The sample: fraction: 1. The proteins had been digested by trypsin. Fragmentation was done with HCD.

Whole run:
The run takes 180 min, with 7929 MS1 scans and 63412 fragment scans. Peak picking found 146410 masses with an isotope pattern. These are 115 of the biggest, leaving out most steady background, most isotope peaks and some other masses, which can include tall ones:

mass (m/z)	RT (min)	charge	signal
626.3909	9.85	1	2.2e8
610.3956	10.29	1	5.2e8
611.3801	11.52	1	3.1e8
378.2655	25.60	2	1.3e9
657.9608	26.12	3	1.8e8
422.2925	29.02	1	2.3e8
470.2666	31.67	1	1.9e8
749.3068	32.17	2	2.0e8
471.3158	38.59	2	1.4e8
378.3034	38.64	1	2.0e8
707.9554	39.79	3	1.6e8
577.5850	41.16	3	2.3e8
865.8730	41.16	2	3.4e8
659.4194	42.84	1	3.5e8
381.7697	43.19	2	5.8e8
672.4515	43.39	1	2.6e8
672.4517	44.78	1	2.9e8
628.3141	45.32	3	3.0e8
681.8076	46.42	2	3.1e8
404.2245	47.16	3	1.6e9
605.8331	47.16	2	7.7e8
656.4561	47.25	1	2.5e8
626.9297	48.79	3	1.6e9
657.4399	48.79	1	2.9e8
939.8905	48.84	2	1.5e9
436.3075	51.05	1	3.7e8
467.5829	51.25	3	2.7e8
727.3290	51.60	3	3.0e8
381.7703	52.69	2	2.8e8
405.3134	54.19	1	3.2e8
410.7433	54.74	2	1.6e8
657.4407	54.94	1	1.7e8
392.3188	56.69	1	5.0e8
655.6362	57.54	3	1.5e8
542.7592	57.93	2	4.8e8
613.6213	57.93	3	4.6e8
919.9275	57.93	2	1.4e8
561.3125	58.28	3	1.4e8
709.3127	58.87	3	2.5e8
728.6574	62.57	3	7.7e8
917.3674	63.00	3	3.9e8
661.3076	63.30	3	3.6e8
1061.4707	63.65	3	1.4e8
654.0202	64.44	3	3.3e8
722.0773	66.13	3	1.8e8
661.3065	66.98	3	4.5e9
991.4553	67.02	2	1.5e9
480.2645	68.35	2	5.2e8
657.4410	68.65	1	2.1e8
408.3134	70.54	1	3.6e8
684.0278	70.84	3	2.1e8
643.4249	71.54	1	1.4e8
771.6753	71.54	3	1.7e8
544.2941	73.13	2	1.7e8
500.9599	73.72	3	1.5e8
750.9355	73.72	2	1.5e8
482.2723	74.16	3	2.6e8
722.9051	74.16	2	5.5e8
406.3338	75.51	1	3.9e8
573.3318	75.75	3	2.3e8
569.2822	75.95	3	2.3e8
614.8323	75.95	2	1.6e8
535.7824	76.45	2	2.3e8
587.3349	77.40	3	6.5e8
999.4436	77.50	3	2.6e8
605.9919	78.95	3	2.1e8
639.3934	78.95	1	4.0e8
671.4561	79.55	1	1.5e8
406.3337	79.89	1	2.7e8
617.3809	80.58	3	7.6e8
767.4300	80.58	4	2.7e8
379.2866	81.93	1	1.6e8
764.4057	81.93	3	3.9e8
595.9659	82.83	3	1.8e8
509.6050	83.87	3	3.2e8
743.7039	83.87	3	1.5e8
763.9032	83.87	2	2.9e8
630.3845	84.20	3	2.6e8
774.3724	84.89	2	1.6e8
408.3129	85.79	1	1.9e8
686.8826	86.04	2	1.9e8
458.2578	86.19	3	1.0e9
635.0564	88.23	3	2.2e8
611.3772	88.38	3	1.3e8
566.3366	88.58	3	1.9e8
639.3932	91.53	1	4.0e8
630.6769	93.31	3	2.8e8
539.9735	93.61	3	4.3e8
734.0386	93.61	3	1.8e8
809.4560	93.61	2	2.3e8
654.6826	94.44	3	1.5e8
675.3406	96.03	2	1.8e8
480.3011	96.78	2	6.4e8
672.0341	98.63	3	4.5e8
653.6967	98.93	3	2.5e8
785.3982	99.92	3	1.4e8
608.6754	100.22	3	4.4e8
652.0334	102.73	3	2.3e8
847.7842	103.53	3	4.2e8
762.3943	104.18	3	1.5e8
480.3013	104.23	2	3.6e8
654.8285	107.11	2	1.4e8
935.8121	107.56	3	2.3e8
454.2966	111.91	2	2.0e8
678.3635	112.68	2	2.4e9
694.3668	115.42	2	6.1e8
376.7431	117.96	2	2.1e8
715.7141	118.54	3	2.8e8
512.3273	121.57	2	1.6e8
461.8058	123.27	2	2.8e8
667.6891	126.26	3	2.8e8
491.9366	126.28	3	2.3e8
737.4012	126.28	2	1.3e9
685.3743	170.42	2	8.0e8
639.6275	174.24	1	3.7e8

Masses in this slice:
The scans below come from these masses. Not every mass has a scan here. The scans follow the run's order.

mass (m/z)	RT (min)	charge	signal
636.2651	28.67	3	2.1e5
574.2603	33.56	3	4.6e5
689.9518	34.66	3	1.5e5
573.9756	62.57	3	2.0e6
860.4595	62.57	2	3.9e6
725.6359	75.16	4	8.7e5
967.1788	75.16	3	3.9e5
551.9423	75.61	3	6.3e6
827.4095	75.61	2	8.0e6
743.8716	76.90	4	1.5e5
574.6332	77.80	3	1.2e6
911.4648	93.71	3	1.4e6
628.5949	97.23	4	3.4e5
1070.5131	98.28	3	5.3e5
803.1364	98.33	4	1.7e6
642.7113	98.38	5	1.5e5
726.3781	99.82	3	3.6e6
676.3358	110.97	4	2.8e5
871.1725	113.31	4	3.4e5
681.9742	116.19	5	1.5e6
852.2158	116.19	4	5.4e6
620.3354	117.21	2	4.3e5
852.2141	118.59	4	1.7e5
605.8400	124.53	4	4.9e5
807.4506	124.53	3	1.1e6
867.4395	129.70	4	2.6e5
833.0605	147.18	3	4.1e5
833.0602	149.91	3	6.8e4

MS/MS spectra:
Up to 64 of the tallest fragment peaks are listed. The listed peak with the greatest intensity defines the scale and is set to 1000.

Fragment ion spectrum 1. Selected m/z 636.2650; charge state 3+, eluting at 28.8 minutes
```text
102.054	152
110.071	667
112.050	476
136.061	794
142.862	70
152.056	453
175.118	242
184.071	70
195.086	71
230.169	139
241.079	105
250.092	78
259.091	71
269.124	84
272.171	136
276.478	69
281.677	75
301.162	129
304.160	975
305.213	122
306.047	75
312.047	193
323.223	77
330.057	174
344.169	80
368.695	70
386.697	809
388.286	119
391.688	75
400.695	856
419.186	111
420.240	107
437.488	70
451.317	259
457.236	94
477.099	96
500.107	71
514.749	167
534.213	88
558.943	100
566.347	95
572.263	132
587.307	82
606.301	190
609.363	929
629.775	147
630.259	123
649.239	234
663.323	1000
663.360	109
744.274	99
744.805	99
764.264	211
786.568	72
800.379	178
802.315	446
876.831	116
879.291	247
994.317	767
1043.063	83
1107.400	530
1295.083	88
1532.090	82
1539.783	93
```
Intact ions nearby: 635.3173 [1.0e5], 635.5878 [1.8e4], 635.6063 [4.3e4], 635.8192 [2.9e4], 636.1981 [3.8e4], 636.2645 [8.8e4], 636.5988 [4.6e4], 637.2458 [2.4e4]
Peptide call: (tmtpro)-DGEGHLDDDDDDER 0.99
Identified fragments: 175.118 -> y1 | 304.160 -> y2 | 419.186 -> y3 | 534.213 -> y4 | 649.239 -> y5 | 764.264 -> y6 | 879.291 -> y7 | 994.317 -> y8 | 1107.400 -> y9 | 744.274 -> y13++ | 420.240 -> b1 | 606.301 -> b3 | 663.323 -> b4 | 800.379 -> b5 | 400.695 -> b5++ | 457.236 -> b6++ | 514.749 -> b7++ | 572.263 -> b8++ | 629.775 -> b9++ | 744.805 -> b11++ | 802.315 -> b12++ | 391.688 -> b5-H2O++ | 630.259 -> precursor-H2O+++ | 195.086 -> internal GH | 102.054 -> imm E | 110.071 -> imm H | 305.213 -> tag ion

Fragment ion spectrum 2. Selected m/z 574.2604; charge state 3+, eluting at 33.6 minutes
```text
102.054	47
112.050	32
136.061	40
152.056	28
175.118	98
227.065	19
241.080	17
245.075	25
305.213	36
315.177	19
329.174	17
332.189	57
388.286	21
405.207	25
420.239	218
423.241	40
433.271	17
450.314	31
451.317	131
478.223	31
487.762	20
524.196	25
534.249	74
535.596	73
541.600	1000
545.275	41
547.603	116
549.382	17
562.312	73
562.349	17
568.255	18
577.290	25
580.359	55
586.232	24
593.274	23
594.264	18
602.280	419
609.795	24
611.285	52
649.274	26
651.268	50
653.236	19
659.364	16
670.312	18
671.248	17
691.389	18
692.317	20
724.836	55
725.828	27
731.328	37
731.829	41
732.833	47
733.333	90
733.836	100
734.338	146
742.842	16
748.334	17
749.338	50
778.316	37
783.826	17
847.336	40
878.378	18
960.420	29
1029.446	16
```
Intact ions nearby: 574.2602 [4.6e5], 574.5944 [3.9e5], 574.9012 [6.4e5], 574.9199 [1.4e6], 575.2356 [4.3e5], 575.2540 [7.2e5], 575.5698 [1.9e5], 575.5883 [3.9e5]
Peptide call: (tmtpro)-DSRIS(ph)EDETER 0.99
Identified fragments: 175.118 -> y1 | 405.207 -> y3 | 534.249 -> y4 | 649.274 -> y5 | 778.316 -> y6 | 651.268 -> y10++ | 420.239 -> b1 | 332.189 -> b3++ | 594.264 -> b7++ | 847.336 -> y7-H3PO4 | 960.420 -> y8-H3PO4 | 602.280 -> y10-H3PO4++ | 423.241 -> b5-H3PO4++ | 487.762 -> b6-H3PO4++ | 545.275 -> b7-H3PO4++ | 609.795 -> b8-H3PO4++ | 724.836 -> b10-H3PO4++ | 541.600 -> precursor-H3PO4+++ | 568.255 -> precursor-H2O+++ | 227.065 -> internal ED-H2O | 245.075 -> internal ED | 102.054 -> imm E | 305.213 -> tag ion

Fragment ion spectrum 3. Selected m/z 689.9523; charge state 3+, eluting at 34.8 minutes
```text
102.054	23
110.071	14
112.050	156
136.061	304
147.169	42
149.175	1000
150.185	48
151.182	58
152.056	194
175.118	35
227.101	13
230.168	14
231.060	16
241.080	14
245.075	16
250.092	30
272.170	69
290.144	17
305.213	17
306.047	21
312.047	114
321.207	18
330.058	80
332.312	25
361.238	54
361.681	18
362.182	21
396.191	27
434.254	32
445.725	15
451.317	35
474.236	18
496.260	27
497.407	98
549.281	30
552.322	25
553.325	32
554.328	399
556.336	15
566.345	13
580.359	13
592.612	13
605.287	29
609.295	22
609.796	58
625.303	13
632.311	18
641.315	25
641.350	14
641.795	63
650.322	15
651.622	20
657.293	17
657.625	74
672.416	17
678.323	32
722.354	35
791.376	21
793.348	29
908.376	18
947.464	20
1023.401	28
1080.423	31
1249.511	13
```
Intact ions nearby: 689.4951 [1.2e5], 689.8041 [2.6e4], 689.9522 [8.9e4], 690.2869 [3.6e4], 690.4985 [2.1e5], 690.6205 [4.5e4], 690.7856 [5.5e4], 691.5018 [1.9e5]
Peptide call: (tmtpro)-EDEDDDGVS(ph)PESHPR 0.90
Identified fragments: 175.118 -> y1 | 272.170 -> y2 | 496.260 -> y4 | 625.303 -> y5 | 722.354 -> y6 | 361.681 -> y6++ | 434.254 -> b1 | 549.281 -> b2 | 678.323 -> b3 | 793.348 -> b4 | 908.376 -> b5 | 1023.401 -> b6 | 1080.423 -> b7 | 791.376 -> y7-H3PO4 | 396.191 -> y7-H3PO4++ | 445.725 -> y8-H3PO4++ | 947.464 -> y9-H3PO4 | 474.236 -> y9-H3PO4++ | 650.322 -> a3 | 657.293 -> precursor-H3PO4+++ | 102.054 -> imm E | 110.071 -> imm H | 305.213 -> tag ion

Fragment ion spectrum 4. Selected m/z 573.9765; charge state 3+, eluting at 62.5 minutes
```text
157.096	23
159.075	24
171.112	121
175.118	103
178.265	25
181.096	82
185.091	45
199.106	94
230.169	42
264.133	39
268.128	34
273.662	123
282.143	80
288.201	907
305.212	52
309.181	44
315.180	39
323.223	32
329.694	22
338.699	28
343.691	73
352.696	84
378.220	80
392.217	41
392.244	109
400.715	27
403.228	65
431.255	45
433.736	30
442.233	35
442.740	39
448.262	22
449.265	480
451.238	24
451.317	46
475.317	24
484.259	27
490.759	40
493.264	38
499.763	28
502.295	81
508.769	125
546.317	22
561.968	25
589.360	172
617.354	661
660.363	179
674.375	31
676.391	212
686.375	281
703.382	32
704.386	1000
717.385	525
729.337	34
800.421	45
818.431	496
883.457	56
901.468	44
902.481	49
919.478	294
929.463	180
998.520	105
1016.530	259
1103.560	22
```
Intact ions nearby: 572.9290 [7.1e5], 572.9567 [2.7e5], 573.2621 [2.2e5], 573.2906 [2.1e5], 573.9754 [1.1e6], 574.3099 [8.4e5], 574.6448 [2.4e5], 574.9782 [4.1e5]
Peptide call: (tmtpro)-SGPASPTTGSAVDIR 0.99
Identified fragments: 175.118 -> y1 | 288.201 -> y2 | 403.228 -> y3 | 502.295 -> y4 | 660.363 -> y6 | 717.385 -> y7 | 818.431 -> y8 | 919.478 -> y9 | 1016.530 -> y10 | 508.769 -> y10++ | 1103.560 -> y11 | 392.244 -> b1 | 449.265 -> b2 | 546.317 -> b3 | 617.354 -> b4 | 704.386 -> b5 | 902.481 -> b7 | 800.421 -> y8-H2O | 400.715 -> y8-H2O++ | 901.468 -> y9-H2O | 451.238 -> y9-H2O++ | 998.520 -> y10-H2O | 499.763 -> y10-H2O++ | 431.255 -> b2-H2O | 686.375 -> b5-H2O | 589.360 -> a4 | 676.391 -> a5 | 157.096 -> internal SP-CO | 159.075 -> internal AS | 171.112 -> internal AV | 181.096 -> internal PT-H2O | 185.091 -> internal SP | 199.106 -> internal PT | 305.212 -> tag ion

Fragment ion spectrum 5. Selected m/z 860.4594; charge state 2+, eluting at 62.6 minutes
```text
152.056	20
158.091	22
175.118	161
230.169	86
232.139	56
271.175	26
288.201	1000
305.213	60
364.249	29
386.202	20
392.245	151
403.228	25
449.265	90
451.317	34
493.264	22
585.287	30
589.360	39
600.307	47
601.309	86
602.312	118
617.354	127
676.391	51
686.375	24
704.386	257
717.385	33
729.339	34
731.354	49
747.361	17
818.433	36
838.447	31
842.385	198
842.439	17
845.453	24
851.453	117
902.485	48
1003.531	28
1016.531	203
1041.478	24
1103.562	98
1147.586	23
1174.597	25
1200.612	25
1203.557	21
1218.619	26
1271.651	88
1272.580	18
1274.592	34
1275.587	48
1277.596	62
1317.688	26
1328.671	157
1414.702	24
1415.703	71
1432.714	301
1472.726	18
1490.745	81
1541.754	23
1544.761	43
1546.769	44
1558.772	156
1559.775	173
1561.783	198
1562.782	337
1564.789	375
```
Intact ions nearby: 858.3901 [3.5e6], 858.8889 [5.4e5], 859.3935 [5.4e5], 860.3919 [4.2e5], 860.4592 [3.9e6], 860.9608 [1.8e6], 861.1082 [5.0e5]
The same neutral mass as scan 4, in a different charge state and at about the same time. Shared peaks include that scan's b7, y1, y2, y3, y7, y8, y10 and y11.
Peptide call: (tmtpro)-SGPASPTTGSAVDIR 0.99
Identified fragments: 175.118 -> y1 | 288.201 -> y2 | 403.228 -> y3 | 717.385 -> y7 | 818.433 -> y8 | 1016.531 -> y10 | 1103.562 -> y11 | 1174.597 -> y12 | 1271.651 -> y13 | 1328.671 -> y14 | 392.245 -> b1 | 449.265 -> b2 | 617.354 -> b4 | 704.386 -> b5 | 902.485 -> b7 | 1003.531 -> b8 | 1147.586 -> b10 | 1218.619 -> b11 | 1317.688 -> b12 | 1432.714 -> b13 | 158.091 -> y1-NH3 | 271.175 -> y2-NH3 | 386.202 -> y3-NH3 | 686.375 -> b5-H2O | 1200.612 -> b11-H2O | 1414.702 -> b13-H2O | 364.249 -> a1 | 589.360 -> a4 | 676.391 -> a5 | 851.453 -> precursor-H2O++ | 305.213 -> tag ion

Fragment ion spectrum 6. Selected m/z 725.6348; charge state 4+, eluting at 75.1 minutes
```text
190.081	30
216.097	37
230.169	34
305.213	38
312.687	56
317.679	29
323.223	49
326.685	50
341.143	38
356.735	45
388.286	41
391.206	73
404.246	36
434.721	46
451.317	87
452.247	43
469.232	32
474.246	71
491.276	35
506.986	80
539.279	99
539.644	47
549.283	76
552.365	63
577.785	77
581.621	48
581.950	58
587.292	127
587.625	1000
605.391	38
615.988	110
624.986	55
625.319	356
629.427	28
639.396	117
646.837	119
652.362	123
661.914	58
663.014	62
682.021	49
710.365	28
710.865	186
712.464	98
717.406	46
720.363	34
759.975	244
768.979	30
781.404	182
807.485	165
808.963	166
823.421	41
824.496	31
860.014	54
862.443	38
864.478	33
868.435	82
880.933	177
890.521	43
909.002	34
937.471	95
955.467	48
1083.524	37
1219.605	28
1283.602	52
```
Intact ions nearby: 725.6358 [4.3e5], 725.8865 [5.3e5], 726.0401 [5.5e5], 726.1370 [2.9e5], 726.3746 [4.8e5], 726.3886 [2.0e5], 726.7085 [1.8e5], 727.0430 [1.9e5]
Peptide call: (tmtpro)-M(ox)SLESSQAEPVK(tmtpro)T(ph)PASTK(tmtpro) 0.99
Identified fragments: 451.317 -> y1 | 552.365 -> y2 | 639.396 -> y3 | 807.485 -> y5 | 404.246 -> y5++ | 808.963 -> y9++ | 539.644 -> y9+++ | 909.002 -> y11++ | 452.247 -> b1 | 539.279 -> b2 | 652.362 -> b3 | 781.404 -> b4 | 868.435 -> b5 | 955.467 -> b6 | 1083.524 -> b7 | 1283.602 -> b9 | 890.521 -> y6-H3PO4 | 661.914 -> y7-H3PO4++ | 759.975 -> y9-H3PO4++ | 824.496 -> y10-H3PO4++ | 864.478 -> y10-H2O++ | 860.014 -> y11-H3PO4++ | 717.406 -> b4-CH4SO | 1219.605 -> b9-CH4SO | 629.427 -> internal PVK(tmtpro) | 305.213 -> tag ion

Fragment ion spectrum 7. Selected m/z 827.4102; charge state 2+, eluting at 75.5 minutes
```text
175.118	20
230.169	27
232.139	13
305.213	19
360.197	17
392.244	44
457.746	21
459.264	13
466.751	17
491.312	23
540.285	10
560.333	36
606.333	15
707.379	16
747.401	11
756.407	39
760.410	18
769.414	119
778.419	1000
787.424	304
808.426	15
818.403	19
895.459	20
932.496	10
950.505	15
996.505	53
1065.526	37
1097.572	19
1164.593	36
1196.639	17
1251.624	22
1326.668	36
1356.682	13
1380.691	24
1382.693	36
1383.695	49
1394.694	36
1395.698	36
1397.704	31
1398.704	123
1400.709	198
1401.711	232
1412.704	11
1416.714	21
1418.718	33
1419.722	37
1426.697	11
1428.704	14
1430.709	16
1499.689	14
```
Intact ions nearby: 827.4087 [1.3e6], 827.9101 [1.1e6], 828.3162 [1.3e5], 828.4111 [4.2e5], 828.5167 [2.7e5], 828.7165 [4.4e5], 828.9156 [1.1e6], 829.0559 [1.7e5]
Peptide call: (tmtpro)-SVS(ph)TSTTFVQGR 0.99
Identified fragments: 175.118 -> y1 | 232.139 -> y2 | 360.197 -> y3 | 459.264 -> y4 | 606.333 -> y5 | 707.379 -> y6 | 808.426 -> y7 | 895.459 -> y8 | 996.505 -> y9 | 392.244 -> b1 | 491.312 -> b2 | 1065.526 -> y10-H3PO4 | 1164.593 -> y11-H3PO4 | 560.333 -> b3-H3PO4 | 950.505 -> b7-H3PO4 | 1097.572 -> b8-H3PO4 | 1196.639 -> b9-H3PO4 | 778.419 -> precursor-H3PO4++ | 818.403 -> precursor-H2O++ | 305.213 -> tag ion

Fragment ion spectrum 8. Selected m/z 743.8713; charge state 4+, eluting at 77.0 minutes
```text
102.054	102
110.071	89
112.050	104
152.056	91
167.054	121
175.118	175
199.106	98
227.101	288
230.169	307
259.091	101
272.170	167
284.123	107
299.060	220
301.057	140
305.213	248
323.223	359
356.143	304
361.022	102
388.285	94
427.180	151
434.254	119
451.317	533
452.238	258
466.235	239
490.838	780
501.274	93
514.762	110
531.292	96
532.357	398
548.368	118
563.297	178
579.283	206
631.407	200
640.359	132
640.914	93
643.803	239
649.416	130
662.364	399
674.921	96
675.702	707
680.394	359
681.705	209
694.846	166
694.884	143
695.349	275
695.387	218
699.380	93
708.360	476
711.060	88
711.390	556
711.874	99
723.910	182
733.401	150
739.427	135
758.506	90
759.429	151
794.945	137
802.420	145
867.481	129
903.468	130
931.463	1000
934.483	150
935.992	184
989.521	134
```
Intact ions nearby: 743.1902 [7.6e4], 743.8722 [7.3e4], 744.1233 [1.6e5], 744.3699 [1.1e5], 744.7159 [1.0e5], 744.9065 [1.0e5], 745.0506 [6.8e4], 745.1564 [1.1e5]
Peptide call: (tmtpro)-EEVAS(ph)EPEEAASPTT(ph)PK(tmtpro)K(tmtpro) 0.95
Identified fragments: 451.317 -> y1 | 490.838 -> y3++ | 680.394 -> y6++ | 723.910 -> y7++ | 759.429 -> y8++ | 794.945 -> y9++ | 434.254 -> b1 | 563.297 -> b2 | 662.364 -> b3 | 733.401 -> b4 | 532.357 -> y4-H3PO4++ | 631.407 -> y6-H3PO4++ | 674.921 -> y7-H3PO4++ | 802.420 -> b5-H3PO4 | 931.463 -> b6-H3PO4 | 356.143 -> internal EPE | 427.180 -> internal PEEA | 102.054 -> imm E | 305.213 -> tag ion

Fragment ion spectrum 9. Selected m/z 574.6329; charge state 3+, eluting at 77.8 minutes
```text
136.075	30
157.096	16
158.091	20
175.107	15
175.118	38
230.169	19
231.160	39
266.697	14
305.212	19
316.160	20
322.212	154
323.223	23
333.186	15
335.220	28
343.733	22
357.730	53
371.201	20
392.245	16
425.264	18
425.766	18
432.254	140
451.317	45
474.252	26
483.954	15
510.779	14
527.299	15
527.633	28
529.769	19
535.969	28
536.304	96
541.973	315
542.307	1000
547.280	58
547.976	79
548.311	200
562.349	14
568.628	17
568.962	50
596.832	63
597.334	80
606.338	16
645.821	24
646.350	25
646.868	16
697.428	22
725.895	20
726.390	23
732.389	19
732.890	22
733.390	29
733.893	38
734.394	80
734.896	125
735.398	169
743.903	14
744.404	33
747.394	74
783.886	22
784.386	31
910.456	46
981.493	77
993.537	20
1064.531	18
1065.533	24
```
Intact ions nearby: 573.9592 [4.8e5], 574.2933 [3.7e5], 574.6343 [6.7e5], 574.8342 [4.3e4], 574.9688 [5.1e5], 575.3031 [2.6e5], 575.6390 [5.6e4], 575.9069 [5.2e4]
Peptide call: (tmtpro)-RVT(ph)AYTVDVTGR 0.99
Identified fragments: 175.118 -> y1 | 333.186 -> y3 | 432.254 -> y4 | 547.280 -> y5 | 646.350 -> y6 | 747.394 -> y7 | 910.456 -> y8 | 981.493 -> y9 | 231.160 -> b1++ | 371.201 -> b3++ | 645.821 -> b8++ | 158.091 -> y1-NH3 | 316.160 -> y3-NH3 | 1064.531 -> y10-H3PO4 | 322.212 -> b3-H3PO4++ | 357.730 -> b4-H3PO4++ | 529.769 -> b6-H2O++ | 596.832 -> b8-H3PO4++ | 541.973 -> precursor-H3PO4+++ | 568.628 -> precursor-H2O+++ | 136.075 -> imm Y | 305.212 -> tag ion | 597.334 -> b8-H3PO4++ iso1 | 1065.533 -> y10-H3PO4 iso1

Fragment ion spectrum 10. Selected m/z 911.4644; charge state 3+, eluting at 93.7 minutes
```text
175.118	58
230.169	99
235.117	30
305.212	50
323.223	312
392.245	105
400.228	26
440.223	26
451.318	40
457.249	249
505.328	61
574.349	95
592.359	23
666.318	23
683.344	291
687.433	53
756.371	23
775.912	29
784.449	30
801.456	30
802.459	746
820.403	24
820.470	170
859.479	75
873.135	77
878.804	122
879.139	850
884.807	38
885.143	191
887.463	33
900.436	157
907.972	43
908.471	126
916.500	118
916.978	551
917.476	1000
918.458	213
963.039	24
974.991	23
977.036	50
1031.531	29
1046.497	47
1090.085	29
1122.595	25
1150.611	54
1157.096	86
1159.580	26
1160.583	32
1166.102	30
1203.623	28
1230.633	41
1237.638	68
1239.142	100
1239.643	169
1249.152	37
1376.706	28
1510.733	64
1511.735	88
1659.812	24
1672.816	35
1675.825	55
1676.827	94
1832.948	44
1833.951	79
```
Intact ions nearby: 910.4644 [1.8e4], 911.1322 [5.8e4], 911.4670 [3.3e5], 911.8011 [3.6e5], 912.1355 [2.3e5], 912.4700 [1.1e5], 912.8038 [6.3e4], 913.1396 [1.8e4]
Peptide call: unidentified

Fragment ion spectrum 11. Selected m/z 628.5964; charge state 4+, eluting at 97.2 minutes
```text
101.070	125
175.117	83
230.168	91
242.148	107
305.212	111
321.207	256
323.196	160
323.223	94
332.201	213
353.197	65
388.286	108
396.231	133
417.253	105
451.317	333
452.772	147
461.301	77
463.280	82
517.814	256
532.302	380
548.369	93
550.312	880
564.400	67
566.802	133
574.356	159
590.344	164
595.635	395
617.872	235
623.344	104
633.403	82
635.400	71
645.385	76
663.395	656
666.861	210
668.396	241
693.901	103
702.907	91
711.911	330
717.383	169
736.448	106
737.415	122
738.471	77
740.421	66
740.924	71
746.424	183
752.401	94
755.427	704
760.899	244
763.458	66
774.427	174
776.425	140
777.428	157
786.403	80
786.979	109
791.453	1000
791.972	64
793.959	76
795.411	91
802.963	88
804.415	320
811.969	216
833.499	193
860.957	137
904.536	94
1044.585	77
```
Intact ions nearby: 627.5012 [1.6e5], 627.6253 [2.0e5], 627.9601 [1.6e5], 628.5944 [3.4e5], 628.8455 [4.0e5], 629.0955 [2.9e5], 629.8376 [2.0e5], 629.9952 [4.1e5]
Peptide call: (tmtpro)-TGSLQLSSTSIGTSS(ph)LK(tmtpro)R 0.35 / (tmtpro)-TGSLQLSSTSIGTS(ph)SLK(tmtpro)R 0.35 / (tmtpro)-TGSLQLSSTSIGT(ph)SSLK(tmtpro)R 0.25
Identified fragments under the best match: 175.117 -> y1 | 566.802 -> y7++ | 623.344 -> y8++ | 666.861 -> y9++ | 717.383 -> y10++ | 760.899 -> y11++ | 804.415 -> y12++ | 860.957 -> y13++ | 463.280 -> b2 | 550.312 -> b3 | 663.395 -> b4 | 791.453 -> b5 | 904.536 -> b6 | 517.814 -> y7-H3PO4++ | 574.356 -> y8-H3PO4++ | 617.872 -> y9-H3PO4++ | 668.396 -> y10-H3PO4++ | 711.911 -> y11-H3PO4++ | 755.427 -> y12-H3PO4++ | 795.411 -> y12-H2O++ | 811.969 -> y13-H3PO4++ | 532.302 -> b3-H2O | 645.385 -> b4-H2O | 774.427 -> b5-NH3 | 635.400 -> a4 | 763.458 -> a5 | 242.148 -> internal LQ | 101.070 -> imm Q | 305.212 -> tag ion

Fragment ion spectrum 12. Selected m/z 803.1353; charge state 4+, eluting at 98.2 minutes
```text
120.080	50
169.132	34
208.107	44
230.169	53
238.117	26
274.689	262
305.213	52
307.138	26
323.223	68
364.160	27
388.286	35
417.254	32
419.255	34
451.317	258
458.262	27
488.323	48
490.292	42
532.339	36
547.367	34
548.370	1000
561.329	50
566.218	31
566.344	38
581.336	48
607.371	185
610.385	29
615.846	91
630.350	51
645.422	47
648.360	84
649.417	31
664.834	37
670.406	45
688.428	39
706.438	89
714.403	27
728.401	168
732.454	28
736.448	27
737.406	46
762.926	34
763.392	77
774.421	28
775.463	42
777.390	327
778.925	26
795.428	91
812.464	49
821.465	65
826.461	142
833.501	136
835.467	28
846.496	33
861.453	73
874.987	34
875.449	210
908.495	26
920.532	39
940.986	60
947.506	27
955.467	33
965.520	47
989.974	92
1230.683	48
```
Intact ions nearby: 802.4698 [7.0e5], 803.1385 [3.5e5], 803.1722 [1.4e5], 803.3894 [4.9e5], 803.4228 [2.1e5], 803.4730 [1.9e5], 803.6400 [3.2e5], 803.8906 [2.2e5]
Peptide call: (tmtpro)-NAASFPLRS(ph)PQPVC(cam)S(ph)PAGSDGTPK(tmtpro) 0.98
Identified fragments: 451.317 -> y1 | 548.370 -> y2 | 274.689 -> y2++ | 649.417 -> y3 | 706.438 -> y4 | 821.465 -> y5 | 908.495 -> y6 | 965.520 -> y7 | 419.255 -> b1 | 490.292 -> b2 | 561.329 -> b3 | 648.360 -> b4 | 795.428 -> b5 | 581.336 -> b8++ | 664.834 -> b9++ | 777.390 -> b11++ | 875.449 -> b13++ | 955.467 -> b14++ | 688.428 -> y4-H2O | 947.506 -> y7-H2O | 630.350 -> b4-H2O | 1230.683 -> b9-H3PO4 | 615.846 -> b9-H3PO4++ | 728.401 -> b11-H3PO4++ | 826.461 -> b13-H3PO4++ | 989.974 -> b15-H3PO4++ | 120.080 -> imm F | 305.213 -> tag ion

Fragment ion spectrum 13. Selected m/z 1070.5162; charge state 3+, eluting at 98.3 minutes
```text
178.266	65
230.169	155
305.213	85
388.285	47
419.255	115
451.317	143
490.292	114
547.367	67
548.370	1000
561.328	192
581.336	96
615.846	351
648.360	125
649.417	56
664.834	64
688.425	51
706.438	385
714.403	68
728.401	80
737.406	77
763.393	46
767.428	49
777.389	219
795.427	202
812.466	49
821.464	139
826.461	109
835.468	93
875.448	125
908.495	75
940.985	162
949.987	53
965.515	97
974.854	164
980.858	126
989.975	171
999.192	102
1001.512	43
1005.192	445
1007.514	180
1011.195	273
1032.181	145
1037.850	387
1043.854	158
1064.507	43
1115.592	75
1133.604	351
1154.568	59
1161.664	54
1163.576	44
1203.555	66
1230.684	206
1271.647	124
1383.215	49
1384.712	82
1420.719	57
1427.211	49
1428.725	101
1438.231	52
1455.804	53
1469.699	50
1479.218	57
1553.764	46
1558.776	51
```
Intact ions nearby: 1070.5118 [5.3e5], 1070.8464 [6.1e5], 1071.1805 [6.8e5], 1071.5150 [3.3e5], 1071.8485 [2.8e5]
Same neutral mass as scan 12, in a different charge state and at about the same time. The peaks in common include that scan's b13++, y1, y2, y3, y4, y5, y6 and y7.
Peptide call: (tmtpro)-NAASFPLRS(ph)PQPVC(cam)S(ph)PAGSDGTPK(tmtpro) 0.99
Identified fragments: 451.317 -> y1 | 548.370 -> y2 | 649.417 -> y3 | 706.438 -> y4 | 821.464 -> y5 | 908.495 -> y6 | 965.515 -> y7 | 1133.604 -> y9 | 419.255 -> b1 | 490.292 -> b2 | 561.328 -> b3 | 648.360 -> b4 | 795.427 -> b5 | 1161.664 -> b8 | 581.336 -> b8++ | 664.834 -> b9++ | 1553.764 -> b11 | 777.389 -> b11++ | 875.448 -> b13++ | 688.425 -> y4-H2O | 1115.592 -> y9-H2O | 1558.776 -> y13-H3PO4 | 1230.684 -> b9-H3PO4 | 615.846 -> b9-H3PO4++ | 1455.804 -> b11-H3PO4 | 728.401 -> b11-H3PO4++ | 826.461 -> b13-H3PO4++ | 989.975 -> b15-H3PO4++ | 1203.555 -> b20-H3PO4++ | 767.428 -> a5 | 1037.850 -> precursor-H3PO4+++ | 1064.507 -> precursor-H2O+++ | 305.213 -> tag ion

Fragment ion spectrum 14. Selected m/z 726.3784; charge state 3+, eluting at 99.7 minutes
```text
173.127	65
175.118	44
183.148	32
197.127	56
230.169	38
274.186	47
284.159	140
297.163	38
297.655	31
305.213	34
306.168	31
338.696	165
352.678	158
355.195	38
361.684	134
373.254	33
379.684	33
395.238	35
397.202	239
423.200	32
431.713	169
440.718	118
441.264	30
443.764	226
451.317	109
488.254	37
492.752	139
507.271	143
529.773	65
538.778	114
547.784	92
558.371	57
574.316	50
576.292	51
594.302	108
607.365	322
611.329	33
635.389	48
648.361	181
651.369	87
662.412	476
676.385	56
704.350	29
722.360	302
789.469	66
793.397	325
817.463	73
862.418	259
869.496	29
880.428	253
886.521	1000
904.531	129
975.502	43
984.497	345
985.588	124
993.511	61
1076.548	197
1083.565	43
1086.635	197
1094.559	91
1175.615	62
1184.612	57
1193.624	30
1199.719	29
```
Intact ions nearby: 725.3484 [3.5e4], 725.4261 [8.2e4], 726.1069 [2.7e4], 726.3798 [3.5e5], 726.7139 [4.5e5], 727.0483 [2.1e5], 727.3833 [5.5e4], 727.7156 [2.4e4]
Peptide call: (tmtpro)-SDSQASLTVPLS(ph)PHVVR 0.99
Identified fragments: 175.118 -> y1 | 274.186 -> y2 | 373.254 -> y3 | 607.365 -> y5 | 984.497 -> y8 | 492.752 -> y8++ | 1083.565 -> y9 | 1184.612 -> y10 | 507.271 -> b2 | 594.302 -> b3 | 722.360 -> b4 | 793.397 -> b5 | 880.428 -> b6 | 993.511 -> b7 | 1094.559 -> b8 | 1193.624 -> b9 | 676.385 -> y6-H3PO4 | 338.696 -> y6-H3PO4++ | 789.469 -> y7-H3PO4 | 395.238 -> y7-H3PO4++ | 886.521 -> y8-H3PO4 | 443.764 -> y8-H3PO4++ | 985.588 -> y9-H3PO4 | 1086.635 -> y10-H3PO4 | 1199.719 -> y11-H3PO4 | 576.292 -> b3-H2O | 704.350 -> b4-H2O | 862.418 -> b6-H2O | 975.502 -> b7-H2O | 1076.548 -> b8-H2O | 1175.615 -> b9-H2O | 197.127 -> internal VP | 305.213 -> tag ion

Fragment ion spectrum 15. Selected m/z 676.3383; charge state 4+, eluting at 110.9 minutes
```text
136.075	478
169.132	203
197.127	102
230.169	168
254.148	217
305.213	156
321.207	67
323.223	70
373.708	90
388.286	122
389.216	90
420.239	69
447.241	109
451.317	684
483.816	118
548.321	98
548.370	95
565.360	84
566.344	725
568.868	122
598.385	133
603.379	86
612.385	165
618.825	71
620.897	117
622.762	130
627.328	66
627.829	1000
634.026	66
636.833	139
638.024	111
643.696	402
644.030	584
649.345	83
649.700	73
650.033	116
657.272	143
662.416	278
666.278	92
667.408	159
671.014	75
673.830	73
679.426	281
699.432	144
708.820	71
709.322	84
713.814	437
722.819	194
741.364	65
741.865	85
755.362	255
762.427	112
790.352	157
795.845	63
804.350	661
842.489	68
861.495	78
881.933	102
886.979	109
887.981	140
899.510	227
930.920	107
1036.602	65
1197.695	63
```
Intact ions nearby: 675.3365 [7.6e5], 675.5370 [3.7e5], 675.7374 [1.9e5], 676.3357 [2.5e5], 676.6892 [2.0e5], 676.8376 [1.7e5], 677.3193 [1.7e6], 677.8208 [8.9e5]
Peptide call: (tmtpro)-SDRGS(ph)GQGDSLYPVGYLDK(tmtpro) 0.55 / (tmtpro)-S(ph)DRGSGQGDSLYPVGYLDK(tmtpro) 0.30 / (tmtpro)-SDRGSGQGDS(ph)LYPVGYLDK(tmtpro) 0.05
Identified fragments under the best match: 451.317 -> y1 | 566.344 -> y2 | 679.426 -> y3 | 842.489 -> y4 | 899.510 -> y5 | 548.321 -> y7++ | 622.762 -> b9++ | 666.278 -> b10++ | 722.819 -> b11++ | 804.350 -> b12++ | 930.920 -> b15++ | 657.272 -> b10-H2O++ | 673.830 -> b11-H3PO4++ | 713.814 -> b11-H2O++ | 755.362 -> b12-H3PO4++ | 881.933 -> b15-H3PO4++ | 169.132 -> internal PV-CO | 197.127 -> internal PV | 254.148 -> internal PVG | 136.075 -> imm Y | 305.213 -> tag ion

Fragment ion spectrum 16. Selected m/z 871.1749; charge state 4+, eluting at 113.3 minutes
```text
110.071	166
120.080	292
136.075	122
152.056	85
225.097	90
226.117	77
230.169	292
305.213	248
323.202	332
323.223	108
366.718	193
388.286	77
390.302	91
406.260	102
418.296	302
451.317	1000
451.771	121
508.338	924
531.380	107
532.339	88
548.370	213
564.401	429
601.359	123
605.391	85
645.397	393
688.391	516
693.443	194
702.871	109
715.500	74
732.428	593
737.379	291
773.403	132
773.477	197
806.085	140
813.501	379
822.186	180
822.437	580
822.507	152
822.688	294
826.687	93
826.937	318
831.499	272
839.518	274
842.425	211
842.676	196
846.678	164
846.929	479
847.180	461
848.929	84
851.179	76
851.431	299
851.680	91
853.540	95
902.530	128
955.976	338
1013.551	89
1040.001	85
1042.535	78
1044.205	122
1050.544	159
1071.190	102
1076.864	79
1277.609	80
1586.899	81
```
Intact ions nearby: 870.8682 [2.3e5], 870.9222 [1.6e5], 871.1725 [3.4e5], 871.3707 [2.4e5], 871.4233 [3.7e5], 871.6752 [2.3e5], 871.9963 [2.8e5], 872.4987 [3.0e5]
Peptide call: (tmtpro)-INS(ph)SGK(tmtpro)ES(ph)PGSSEFFQEAVSHGK(tmtpro) 0.85 / (tmtpro)-INSS(ph)GK(tmtpro)ES(ph)PGSSEFFQEAVSHGK(tmtpro) 0.15
Identified fragments under the best match: 451.317 -> y1 | 508.338 -> y2 | 645.397 -> y3 | 323.202 -> y3++ | 732.428 -> y4 | 366.718 -> y4++ | 831.499 -> y5 | 902.530 -> y6 | 451.771 -> y6++ | 955.976 -> y15++ | 418.296 -> b1 | 532.339 -> b2 | 702.871 -> b7++ | 601.359 -> b3-H3PO4 | 688.391 -> b4-H3PO4 | 737.379 -> b8-H3PO4++ | 390.302 -> a1 | 846.678 -> precursor-H3PO4++++ | 225.097 -> internal SH | 110.071 -> imm H | 120.080 -> imm F | 305.213 -> tag ion | 846.929 -> precursor-H3PO4++++ iso1 | 847.180 -> precursor-H3PO4++++ iso2

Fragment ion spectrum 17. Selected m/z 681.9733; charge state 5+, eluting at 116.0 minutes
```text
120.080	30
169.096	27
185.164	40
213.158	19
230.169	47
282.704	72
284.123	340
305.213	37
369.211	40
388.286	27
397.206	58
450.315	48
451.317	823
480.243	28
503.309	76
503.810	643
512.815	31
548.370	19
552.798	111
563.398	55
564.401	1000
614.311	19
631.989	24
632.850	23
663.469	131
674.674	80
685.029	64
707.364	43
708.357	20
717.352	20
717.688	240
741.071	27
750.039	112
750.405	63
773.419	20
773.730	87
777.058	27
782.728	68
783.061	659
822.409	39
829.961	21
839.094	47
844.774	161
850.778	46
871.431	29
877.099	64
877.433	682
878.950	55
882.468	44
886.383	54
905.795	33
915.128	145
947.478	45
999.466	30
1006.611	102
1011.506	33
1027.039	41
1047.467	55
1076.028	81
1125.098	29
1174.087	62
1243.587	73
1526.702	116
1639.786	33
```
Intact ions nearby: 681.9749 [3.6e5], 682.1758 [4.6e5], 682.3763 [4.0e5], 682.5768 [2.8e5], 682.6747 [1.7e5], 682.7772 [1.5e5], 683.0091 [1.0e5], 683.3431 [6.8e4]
Peptide call: (tmtpro)-GEK(tmtpro)T(ph)PPDTELHQEPVPADLVLK(tmtpro) 0.95
Identified fragments: 451.317 -> y1 | 564.401 -> y2 | 282.704 -> y2++ | 663.469 -> y3 | 552.798 -> b4++ | 707.364 -> b7++ | 822.409 -> b9++ | 878.950 -> b10++ | 947.478 -> b11++ | 631.989 -> b11+++ | 1011.506 -> b12++ | 674.674 -> b12+++ | 1076.028 -> b13++ | 717.688 -> b13+++ | 750.039 -> b14+++ | 1174.087 -> b15++ | 783.061 -> b15+++ | 839.094 -> b17+++ | 877.433 -> b18+++ | 915.128 -> b19+++ | 1006.611 -> b4-H3PO4 | 503.810 -> b4-H3PO4++ | 773.419 -> b9-H3PO4++ | 829.961 -> b10-H3PO4++ | 1027.039 -> b13-H3PO4++ | 1125.098 -> b15-H3PO4++ | 169.096 -> internal PA | 185.164 -> internal LV-CO | 213.158 -> internal LV | 284.123 -> internal PAD | 397.206 -> internal PADL | 480.243 -> internal PVPAD | 305.213 -> tag ion

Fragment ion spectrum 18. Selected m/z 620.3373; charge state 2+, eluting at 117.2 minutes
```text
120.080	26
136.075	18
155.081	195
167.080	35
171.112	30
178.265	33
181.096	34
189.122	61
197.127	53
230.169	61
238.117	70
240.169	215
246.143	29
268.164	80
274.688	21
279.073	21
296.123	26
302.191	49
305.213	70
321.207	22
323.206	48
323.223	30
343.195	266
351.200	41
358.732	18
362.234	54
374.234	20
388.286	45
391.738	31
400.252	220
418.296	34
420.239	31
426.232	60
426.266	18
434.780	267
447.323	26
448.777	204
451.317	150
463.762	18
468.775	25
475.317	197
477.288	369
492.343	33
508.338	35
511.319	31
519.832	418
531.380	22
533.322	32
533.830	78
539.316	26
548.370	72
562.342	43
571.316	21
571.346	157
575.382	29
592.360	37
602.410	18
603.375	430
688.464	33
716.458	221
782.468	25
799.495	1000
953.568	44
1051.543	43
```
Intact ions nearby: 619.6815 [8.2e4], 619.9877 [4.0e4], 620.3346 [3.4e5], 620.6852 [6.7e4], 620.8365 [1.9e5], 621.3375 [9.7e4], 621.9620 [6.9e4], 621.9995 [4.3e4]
Peptide call: (tmtpro)-GLQLT(ph)PGIG 0.99
Identified fragments: 189.122 -> y2 | 246.143 -> y3 | 343.195 -> y4 | 362.234 -> b1 | 475.317 -> b2 | 603.375 -> b3 | 716.458 -> b4 | 1051.543 -> b7 | 171.112 -> y2-H2O | 426.232 -> y5-H3PO4 | 539.316 -> y6-H3PO4 | 799.495 -> b5-H3PO4 | 953.568 -> b7-H3PO4 | 447.323 -> a2 | 575.382 -> a3 | 688.464 -> a4 | 571.346 -> precursor-H3PO4++ | 155.081 -> internal PG | 268.164 -> internal PGI | 279.073 -> internal T(ph)P | 305.213 -> tag ion

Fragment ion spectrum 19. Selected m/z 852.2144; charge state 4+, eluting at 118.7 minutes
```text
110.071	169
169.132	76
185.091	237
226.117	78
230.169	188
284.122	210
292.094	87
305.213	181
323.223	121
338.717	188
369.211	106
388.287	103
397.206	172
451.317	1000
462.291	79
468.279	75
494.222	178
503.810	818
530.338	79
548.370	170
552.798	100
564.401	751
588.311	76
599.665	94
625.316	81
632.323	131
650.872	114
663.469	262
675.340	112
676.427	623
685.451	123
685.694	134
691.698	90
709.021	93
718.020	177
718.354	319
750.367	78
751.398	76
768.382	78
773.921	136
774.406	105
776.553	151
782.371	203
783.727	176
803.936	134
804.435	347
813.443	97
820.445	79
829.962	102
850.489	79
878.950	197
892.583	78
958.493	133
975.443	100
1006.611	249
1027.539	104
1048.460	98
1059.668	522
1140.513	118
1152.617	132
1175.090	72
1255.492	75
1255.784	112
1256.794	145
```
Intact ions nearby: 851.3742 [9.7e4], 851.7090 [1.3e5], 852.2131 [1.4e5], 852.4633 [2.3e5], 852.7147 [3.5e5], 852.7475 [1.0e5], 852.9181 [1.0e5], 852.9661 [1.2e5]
The same neutral mass as scan 17, in a different charge state, but 3 min later. Recurring here: scan 17's b4++, b10++, y1, y2 and y3.
Peptide call: (tmtpro)-GEK(tmtpro)T(ph)PPDTELHQEPVPADLVLK(tmtpro) 0.90
Identified fragments: 451.317 -> y1 | 564.401 -> y2 | 663.469 -> y3 | 776.553 -> y4 | 1059.668 -> y7 | 530.338 -> y7++ | 1255.784 -> y9 | 462.291 -> b3++ | 552.798 -> b4++ | 878.950 -> b10++ | 1006.611 -> b4-H3PO4 | 503.810 -> b4-H3PO4++ | 829.962 -> b10-H3PO4++ | 284.122 -> internal PAD | 397.206 -> internal PADL | 110.071 -> imm H | 305.213 -> tag ion | 1256.794 -> y9 iso1

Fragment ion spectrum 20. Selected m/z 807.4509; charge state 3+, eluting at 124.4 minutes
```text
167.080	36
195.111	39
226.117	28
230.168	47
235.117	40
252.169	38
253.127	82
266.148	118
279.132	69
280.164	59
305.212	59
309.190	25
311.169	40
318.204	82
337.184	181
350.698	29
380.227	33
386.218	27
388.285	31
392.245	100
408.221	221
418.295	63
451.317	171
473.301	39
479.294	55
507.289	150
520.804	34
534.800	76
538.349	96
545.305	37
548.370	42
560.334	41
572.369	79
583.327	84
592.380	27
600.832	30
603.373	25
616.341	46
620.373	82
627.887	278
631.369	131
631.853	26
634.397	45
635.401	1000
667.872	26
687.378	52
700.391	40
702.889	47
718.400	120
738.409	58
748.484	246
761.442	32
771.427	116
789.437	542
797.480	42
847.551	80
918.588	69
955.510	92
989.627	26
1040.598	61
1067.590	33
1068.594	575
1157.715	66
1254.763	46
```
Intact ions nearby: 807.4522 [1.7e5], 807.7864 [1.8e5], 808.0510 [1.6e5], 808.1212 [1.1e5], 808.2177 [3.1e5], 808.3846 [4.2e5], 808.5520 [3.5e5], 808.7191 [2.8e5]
Peptide call: (tmtpro)-SPAASAPS(ph)LPPAAAVLPSK(tmtpro) 0.99
Identified fragments: 451.317 -> y1 | 538.349 -> y2 | 635.401 -> y3 | 318.204 -> y3++ | 748.484 -> y4 | 847.551 -> y5 | 918.588 -> y6 | 989.627 -> y7 | 1157.715 -> y9 | 1254.763 -> y10 | 627.887 -> y10++ | 392.245 -> b1 | 560.334 -> b3 | 631.369 -> b4 | 718.400 -> b5 | 789.437 -> b6 | 700.391 -> b5-H2O | 771.427 -> b6-H2O | 955.510 -> b8-H3PO4 | 1068.594 -> b9-H3PO4 | 603.373 -> a4 | 761.442 -> a6 | 195.111 -> internal PP | 266.148 -> internal PPA | 311.169 -> internal PAAA | 337.184 -> internal PPAA | 408.221 -> internal PPAAA | 507.289 -> internal PPAAAV | 305.212 -> tag ion

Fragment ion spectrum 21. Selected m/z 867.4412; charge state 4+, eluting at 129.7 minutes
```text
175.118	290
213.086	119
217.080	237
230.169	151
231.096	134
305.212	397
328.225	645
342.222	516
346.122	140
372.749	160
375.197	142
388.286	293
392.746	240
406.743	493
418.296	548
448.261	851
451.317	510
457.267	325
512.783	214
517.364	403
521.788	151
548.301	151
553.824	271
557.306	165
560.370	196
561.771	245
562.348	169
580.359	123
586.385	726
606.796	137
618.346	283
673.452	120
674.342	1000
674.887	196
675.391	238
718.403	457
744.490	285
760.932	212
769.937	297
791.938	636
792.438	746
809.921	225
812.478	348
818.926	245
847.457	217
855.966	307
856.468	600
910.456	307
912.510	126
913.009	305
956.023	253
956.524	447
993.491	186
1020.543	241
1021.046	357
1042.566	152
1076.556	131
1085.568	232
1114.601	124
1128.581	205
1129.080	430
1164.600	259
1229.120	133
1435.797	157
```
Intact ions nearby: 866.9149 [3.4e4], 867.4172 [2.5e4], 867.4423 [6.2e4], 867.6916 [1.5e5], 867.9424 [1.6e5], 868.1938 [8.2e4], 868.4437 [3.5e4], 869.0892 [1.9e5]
Peptide call: (tmtpro)-LVS(ph)PETEASEESLQFSLEK(tmtpro)PTTAER 0.98
Identified fragments: 175.118 -> y1 | 375.197 -> y3 | 674.342 -> y6 | 553.824 -> y7++ | 618.346 -> y8++ | 674.887 -> y9++ | 1435.797 -> y10 | 718.403 -> y10++ | 791.938 -> y11++ | 855.966 -> y12++ | 912.510 -> y13++ | 956.023 -> y14++ | 1020.543 -> y15++ | 1128.581 -> y17++ | 418.296 -> b1 | 517.364 -> b2 | 910.456 -> b5 | 847.457 -> y12-NH3++ | 1076.556 -> y16-NH3++ | 586.385 -> b3-H3PO4 | 812.478 -> b5-H3PO4 | 993.491 -> b6-H2O | 1042.566 -> b7-H3PO4 | 346.122 -> internal SEE | 305.212 -> tag ion | 675.391 -> y9++ iso1 | 792.438 -> y11++ iso1 | 856.468 -> y12++ iso1 | 956.524 -> y14++ iso1 | 1021.046 -> y15++ iso1 | 1129.080 -> y17++ iso1

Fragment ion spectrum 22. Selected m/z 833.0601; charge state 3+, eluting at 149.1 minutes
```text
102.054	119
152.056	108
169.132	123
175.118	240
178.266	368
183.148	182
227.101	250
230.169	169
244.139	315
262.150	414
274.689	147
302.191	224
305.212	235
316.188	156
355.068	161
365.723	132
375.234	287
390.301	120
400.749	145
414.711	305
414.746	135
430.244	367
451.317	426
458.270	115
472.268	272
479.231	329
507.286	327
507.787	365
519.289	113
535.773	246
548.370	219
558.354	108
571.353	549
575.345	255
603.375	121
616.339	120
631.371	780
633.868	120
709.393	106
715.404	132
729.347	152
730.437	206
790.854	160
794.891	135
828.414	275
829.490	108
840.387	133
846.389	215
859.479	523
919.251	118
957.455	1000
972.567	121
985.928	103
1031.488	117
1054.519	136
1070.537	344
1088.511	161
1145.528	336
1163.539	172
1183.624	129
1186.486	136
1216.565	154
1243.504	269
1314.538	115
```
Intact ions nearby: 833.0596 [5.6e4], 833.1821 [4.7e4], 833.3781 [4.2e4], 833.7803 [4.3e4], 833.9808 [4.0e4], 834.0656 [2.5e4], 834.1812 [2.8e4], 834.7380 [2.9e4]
Peptide call: (tmtpro)-S(ph)GSIVELLAGGGSSC(cam)S(ph)PVLSR 0.35 / (tmtpro)-SGS(ph)IVELLAGGGSSC(cam)S(ph)PVLSR 0.30 / (tmtpro)-S(ph)GSIVELLAGGGSS(ph)C(cam)SPVLSR 0.10 / (tmtpro)-SGS(ph)IVELLAGGGSS(ph)C(cam)SPVLSR 0.05
Identified fragments under the best match: 175.118 -> y1 | 262.150 -> y2 | 375.234 -> y3 | 571.353 -> y5 | 1186.486 -> y11 | 1243.504 -> y12 | 1314.538 -> y13 | 729.347 -> b4 | 828.414 -> b5 | 957.455 -> b6 | 1070.537 -> b7 | 1183.624 -> b8 | 244.139 -> y2-H2O | 1031.488 -> y10-H3PO4 | 1088.511 -> y11-H3PO4 | 1145.528 -> y12-H3PO4 | 1216.565 -> y13-H3PO4 | 631.371 -> b4-H3PO4 | 730.437 -> b5-H3PO4 | 859.479 -> b6-H3PO4 | 972.567 -> b7-H3PO4 | 102.054 -> imm E | 305.212 -> tag ion

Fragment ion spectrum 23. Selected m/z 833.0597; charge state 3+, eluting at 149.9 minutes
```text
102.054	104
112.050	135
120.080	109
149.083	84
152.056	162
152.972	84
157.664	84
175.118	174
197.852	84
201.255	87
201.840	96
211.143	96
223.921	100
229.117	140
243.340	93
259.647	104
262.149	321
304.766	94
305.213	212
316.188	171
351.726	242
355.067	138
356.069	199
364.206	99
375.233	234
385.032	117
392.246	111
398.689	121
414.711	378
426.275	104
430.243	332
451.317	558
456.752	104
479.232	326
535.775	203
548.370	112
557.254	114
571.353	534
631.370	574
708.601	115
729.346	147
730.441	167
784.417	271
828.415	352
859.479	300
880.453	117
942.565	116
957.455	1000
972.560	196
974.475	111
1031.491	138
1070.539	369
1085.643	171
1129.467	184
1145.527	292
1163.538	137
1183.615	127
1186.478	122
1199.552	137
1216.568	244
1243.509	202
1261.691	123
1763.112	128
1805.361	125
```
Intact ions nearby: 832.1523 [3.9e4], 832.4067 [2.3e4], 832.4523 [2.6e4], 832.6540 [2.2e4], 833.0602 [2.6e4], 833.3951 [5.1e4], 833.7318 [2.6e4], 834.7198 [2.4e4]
Peptide call: (tmtpro)-SGS(ph)IVELLAGGGSSC(cam)S(ph)PVLSR 0.65 / (tmtpro)-SGS(ph)IVELLAGGGSS(ph)C(cam)SPVLSR 0.15 / (tmtpro)-S(ph)GSIVELLAGGGSSC(cam)S(ph)PVLSR 0.05 / (tmtpro)-SGS(ph)IVELLAGGGS(ph)SC(cam)SPVLSR 0.05
Identified fragments under the best match: 175.118 -> y1 | 262.149 -> y2 | 375.233 -> y3 | 571.353 -> y5 | 1129.467 -> y10 | 1186.478 -> y11 | 1243.509 -> y12 | 392.246 -> b1 | 729.346 -> b4 | 828.415 -> b5 | 957.455 -> b6 | 1070.539 -> b7 | 1183.615 -> b8 | 974.475 -> y9-H3PO4 | 1031.491 -> y10-H3PO4 | 1145.527 -> y12-H3PO4 | 1216.568 -> y13-H3PO4 | 631.370 -> b4-H3PO4 | 730.441 -> b5-H3PO4 | 859.479 -> b6-H3PO4 | 972.560 -> b7-H3PO4 | 1085.643 -> b8-H3PO4 | 229.117 -> internal VE | 102.054 -> imm E | 305.213 -> tag ion

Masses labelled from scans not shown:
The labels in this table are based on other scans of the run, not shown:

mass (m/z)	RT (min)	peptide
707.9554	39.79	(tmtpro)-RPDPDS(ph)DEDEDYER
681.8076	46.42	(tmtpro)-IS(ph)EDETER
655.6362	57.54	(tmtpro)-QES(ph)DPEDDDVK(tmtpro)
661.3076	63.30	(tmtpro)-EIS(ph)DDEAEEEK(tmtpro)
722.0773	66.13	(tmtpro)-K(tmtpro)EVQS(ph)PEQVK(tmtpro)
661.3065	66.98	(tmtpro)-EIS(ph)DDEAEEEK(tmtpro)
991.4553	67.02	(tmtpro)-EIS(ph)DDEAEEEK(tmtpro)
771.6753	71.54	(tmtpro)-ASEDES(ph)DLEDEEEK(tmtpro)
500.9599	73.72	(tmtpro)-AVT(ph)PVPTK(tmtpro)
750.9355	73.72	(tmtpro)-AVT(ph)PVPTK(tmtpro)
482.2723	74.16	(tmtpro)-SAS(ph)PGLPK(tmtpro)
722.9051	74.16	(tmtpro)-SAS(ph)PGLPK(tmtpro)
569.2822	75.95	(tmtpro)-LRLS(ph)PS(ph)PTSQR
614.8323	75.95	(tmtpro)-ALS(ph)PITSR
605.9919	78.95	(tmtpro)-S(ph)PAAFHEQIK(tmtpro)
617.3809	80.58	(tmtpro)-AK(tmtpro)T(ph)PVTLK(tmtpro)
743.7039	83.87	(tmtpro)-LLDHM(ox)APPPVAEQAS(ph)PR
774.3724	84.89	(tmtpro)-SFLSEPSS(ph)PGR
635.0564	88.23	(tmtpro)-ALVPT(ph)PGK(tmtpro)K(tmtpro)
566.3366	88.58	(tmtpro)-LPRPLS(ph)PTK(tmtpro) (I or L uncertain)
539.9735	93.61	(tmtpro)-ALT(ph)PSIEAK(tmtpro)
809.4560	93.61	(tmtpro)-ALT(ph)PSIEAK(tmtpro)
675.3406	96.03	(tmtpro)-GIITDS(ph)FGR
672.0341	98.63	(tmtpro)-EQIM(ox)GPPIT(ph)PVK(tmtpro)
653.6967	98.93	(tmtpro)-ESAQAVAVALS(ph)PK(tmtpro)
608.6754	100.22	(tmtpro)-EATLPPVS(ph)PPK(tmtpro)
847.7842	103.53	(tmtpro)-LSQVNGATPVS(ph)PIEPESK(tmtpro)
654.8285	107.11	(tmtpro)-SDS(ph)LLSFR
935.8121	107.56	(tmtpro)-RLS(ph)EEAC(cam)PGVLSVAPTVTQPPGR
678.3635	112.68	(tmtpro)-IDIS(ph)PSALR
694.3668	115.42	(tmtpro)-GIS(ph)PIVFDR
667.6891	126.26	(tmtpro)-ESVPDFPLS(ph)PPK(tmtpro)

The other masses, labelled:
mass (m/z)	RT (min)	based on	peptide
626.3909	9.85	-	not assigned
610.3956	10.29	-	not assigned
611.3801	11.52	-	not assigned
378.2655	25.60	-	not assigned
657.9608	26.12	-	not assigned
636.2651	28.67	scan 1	(tmtpro)-DGEGHLDDDDDDER
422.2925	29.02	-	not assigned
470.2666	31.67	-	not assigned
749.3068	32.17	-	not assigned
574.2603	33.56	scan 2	(tmtpro)-DSRIS(ph)EDETER
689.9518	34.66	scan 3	(tmtpro)-EDEDDDGVS(ph)PESHPR
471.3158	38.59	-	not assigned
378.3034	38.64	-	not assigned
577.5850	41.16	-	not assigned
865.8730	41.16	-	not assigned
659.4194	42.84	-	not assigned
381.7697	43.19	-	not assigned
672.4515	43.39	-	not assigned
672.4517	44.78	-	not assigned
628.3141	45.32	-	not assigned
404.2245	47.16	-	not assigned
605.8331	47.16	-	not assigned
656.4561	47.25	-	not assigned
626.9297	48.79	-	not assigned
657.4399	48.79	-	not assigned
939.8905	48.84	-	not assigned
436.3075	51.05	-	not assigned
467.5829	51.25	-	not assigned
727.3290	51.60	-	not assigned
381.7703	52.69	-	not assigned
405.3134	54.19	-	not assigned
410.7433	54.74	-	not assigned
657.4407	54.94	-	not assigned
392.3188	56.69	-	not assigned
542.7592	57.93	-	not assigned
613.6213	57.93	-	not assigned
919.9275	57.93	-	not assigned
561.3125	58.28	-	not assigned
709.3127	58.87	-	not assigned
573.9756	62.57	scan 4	(tmtpro)-SGPASPTTGSAVDIR
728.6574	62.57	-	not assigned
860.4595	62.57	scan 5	(tmtpro)-SGPASPTTGSAVDIR
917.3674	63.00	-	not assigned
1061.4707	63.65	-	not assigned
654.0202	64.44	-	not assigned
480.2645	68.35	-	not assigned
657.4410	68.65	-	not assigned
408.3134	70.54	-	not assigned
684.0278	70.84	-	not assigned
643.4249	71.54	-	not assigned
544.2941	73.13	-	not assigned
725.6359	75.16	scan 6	(tmtpro)-M(ox)SLESSQAEPVK(tmtpro)T(ph)PASTK(tmtpro)
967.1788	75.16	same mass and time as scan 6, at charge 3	(tmtpro)-M(ox)SLESSQAEPVK(tmtpro)T(ph)PASTK(tmtpro)
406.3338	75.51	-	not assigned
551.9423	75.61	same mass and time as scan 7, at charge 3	(tmtpro)-SVS(ph)TSTTFVQGR
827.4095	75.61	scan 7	(tmtpro)-SVS(ph)TSTTFVQGR
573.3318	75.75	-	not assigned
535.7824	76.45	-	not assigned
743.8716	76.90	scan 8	(tmtpro)-EEVAS(ph)EPEEAASPTT(ph)PK(tmtpro)K(tmtpro)
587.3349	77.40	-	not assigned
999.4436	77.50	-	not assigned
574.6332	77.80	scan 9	(tmtpro)-RVT(ph)AYTVDVTGR
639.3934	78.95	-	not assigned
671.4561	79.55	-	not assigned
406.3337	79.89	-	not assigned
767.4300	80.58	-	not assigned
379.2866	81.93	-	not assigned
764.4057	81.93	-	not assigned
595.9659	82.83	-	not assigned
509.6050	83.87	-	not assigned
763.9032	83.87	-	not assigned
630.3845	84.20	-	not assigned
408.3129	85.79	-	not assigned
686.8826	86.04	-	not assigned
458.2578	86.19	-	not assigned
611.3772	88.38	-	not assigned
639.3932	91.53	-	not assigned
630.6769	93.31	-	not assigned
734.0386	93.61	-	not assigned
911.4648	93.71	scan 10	not assigned
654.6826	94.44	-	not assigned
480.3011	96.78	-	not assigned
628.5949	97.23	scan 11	(tmtpro)-TGSLQLSSTSIGTSS(ph)LK(tmtpro)R (site uncertain)
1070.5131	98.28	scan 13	(tmtpro)-NAASFPLRS(ph)PQPVC(cam)S(ph)PAGSDGTPK(tmtpro)
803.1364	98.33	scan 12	(tmtpro)-NAASFPLRS(ph)PQPVC(cam)S(ph)PAGSDGTPK(tmtpro)
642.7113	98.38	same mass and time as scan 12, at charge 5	(tmtpro)-NAASFPLRS(ph)PQPVC(cam)S(ph)PAGSDGTPK(tmtpro)
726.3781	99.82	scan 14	(tmtpro)-SDSQASLTVPLS(ph)PHVVR
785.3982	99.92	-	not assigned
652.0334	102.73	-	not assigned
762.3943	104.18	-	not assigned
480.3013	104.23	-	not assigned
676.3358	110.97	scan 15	(tmtpro)-SDRGS(ph)GQGDSLYPVGYLDK(tmtpro) (site uncertain)
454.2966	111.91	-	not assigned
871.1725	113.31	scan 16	(tmtpro)-INS(ph)SGK(tmtpro)ES(ph)PGSSEFFQEAVSHGK(tmtpro) (site uncertain)
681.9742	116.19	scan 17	(tmtpro)-GEK(tmtpro)T(ph)PPDTELHQEPVPADLVLK(tmtpro)
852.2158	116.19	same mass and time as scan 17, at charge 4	(tmtpro)-GEK(tmtpro)T(ph)PPDTELHQEPVPADLVLK(tmtpro)
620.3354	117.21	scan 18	(tmtpro)-GLQLT(ph)PGIG
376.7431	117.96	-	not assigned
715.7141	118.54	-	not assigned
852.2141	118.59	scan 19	(tmtpro)-GEK(tmtpro)T(ph)PPDTELHQEPVPADLVLK(tmtpro)
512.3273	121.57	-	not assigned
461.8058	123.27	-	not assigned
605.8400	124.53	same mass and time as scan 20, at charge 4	(tmtpro)-SPAASAPS(ph)LPPAAAVLPSK(tmtpro)
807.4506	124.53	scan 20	(tmtpro)-SPAASAPS(ph)LPPAAAVLPSK(tmtpro)
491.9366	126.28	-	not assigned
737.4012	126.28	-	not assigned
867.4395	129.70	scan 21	(tmtpro)-LVS(ph)PETEASEESLQFSLEK(tmtpro)PTTAER
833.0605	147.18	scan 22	(tmtpro)-S(ph)GSIVELLAGGGSSC(cam)S(ph)PVLSR (only a guess)
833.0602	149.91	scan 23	(tmtpro)-SGS(ph)IVELLAGGGSSC(cam)S(ph)PVLSR (site uncertain)
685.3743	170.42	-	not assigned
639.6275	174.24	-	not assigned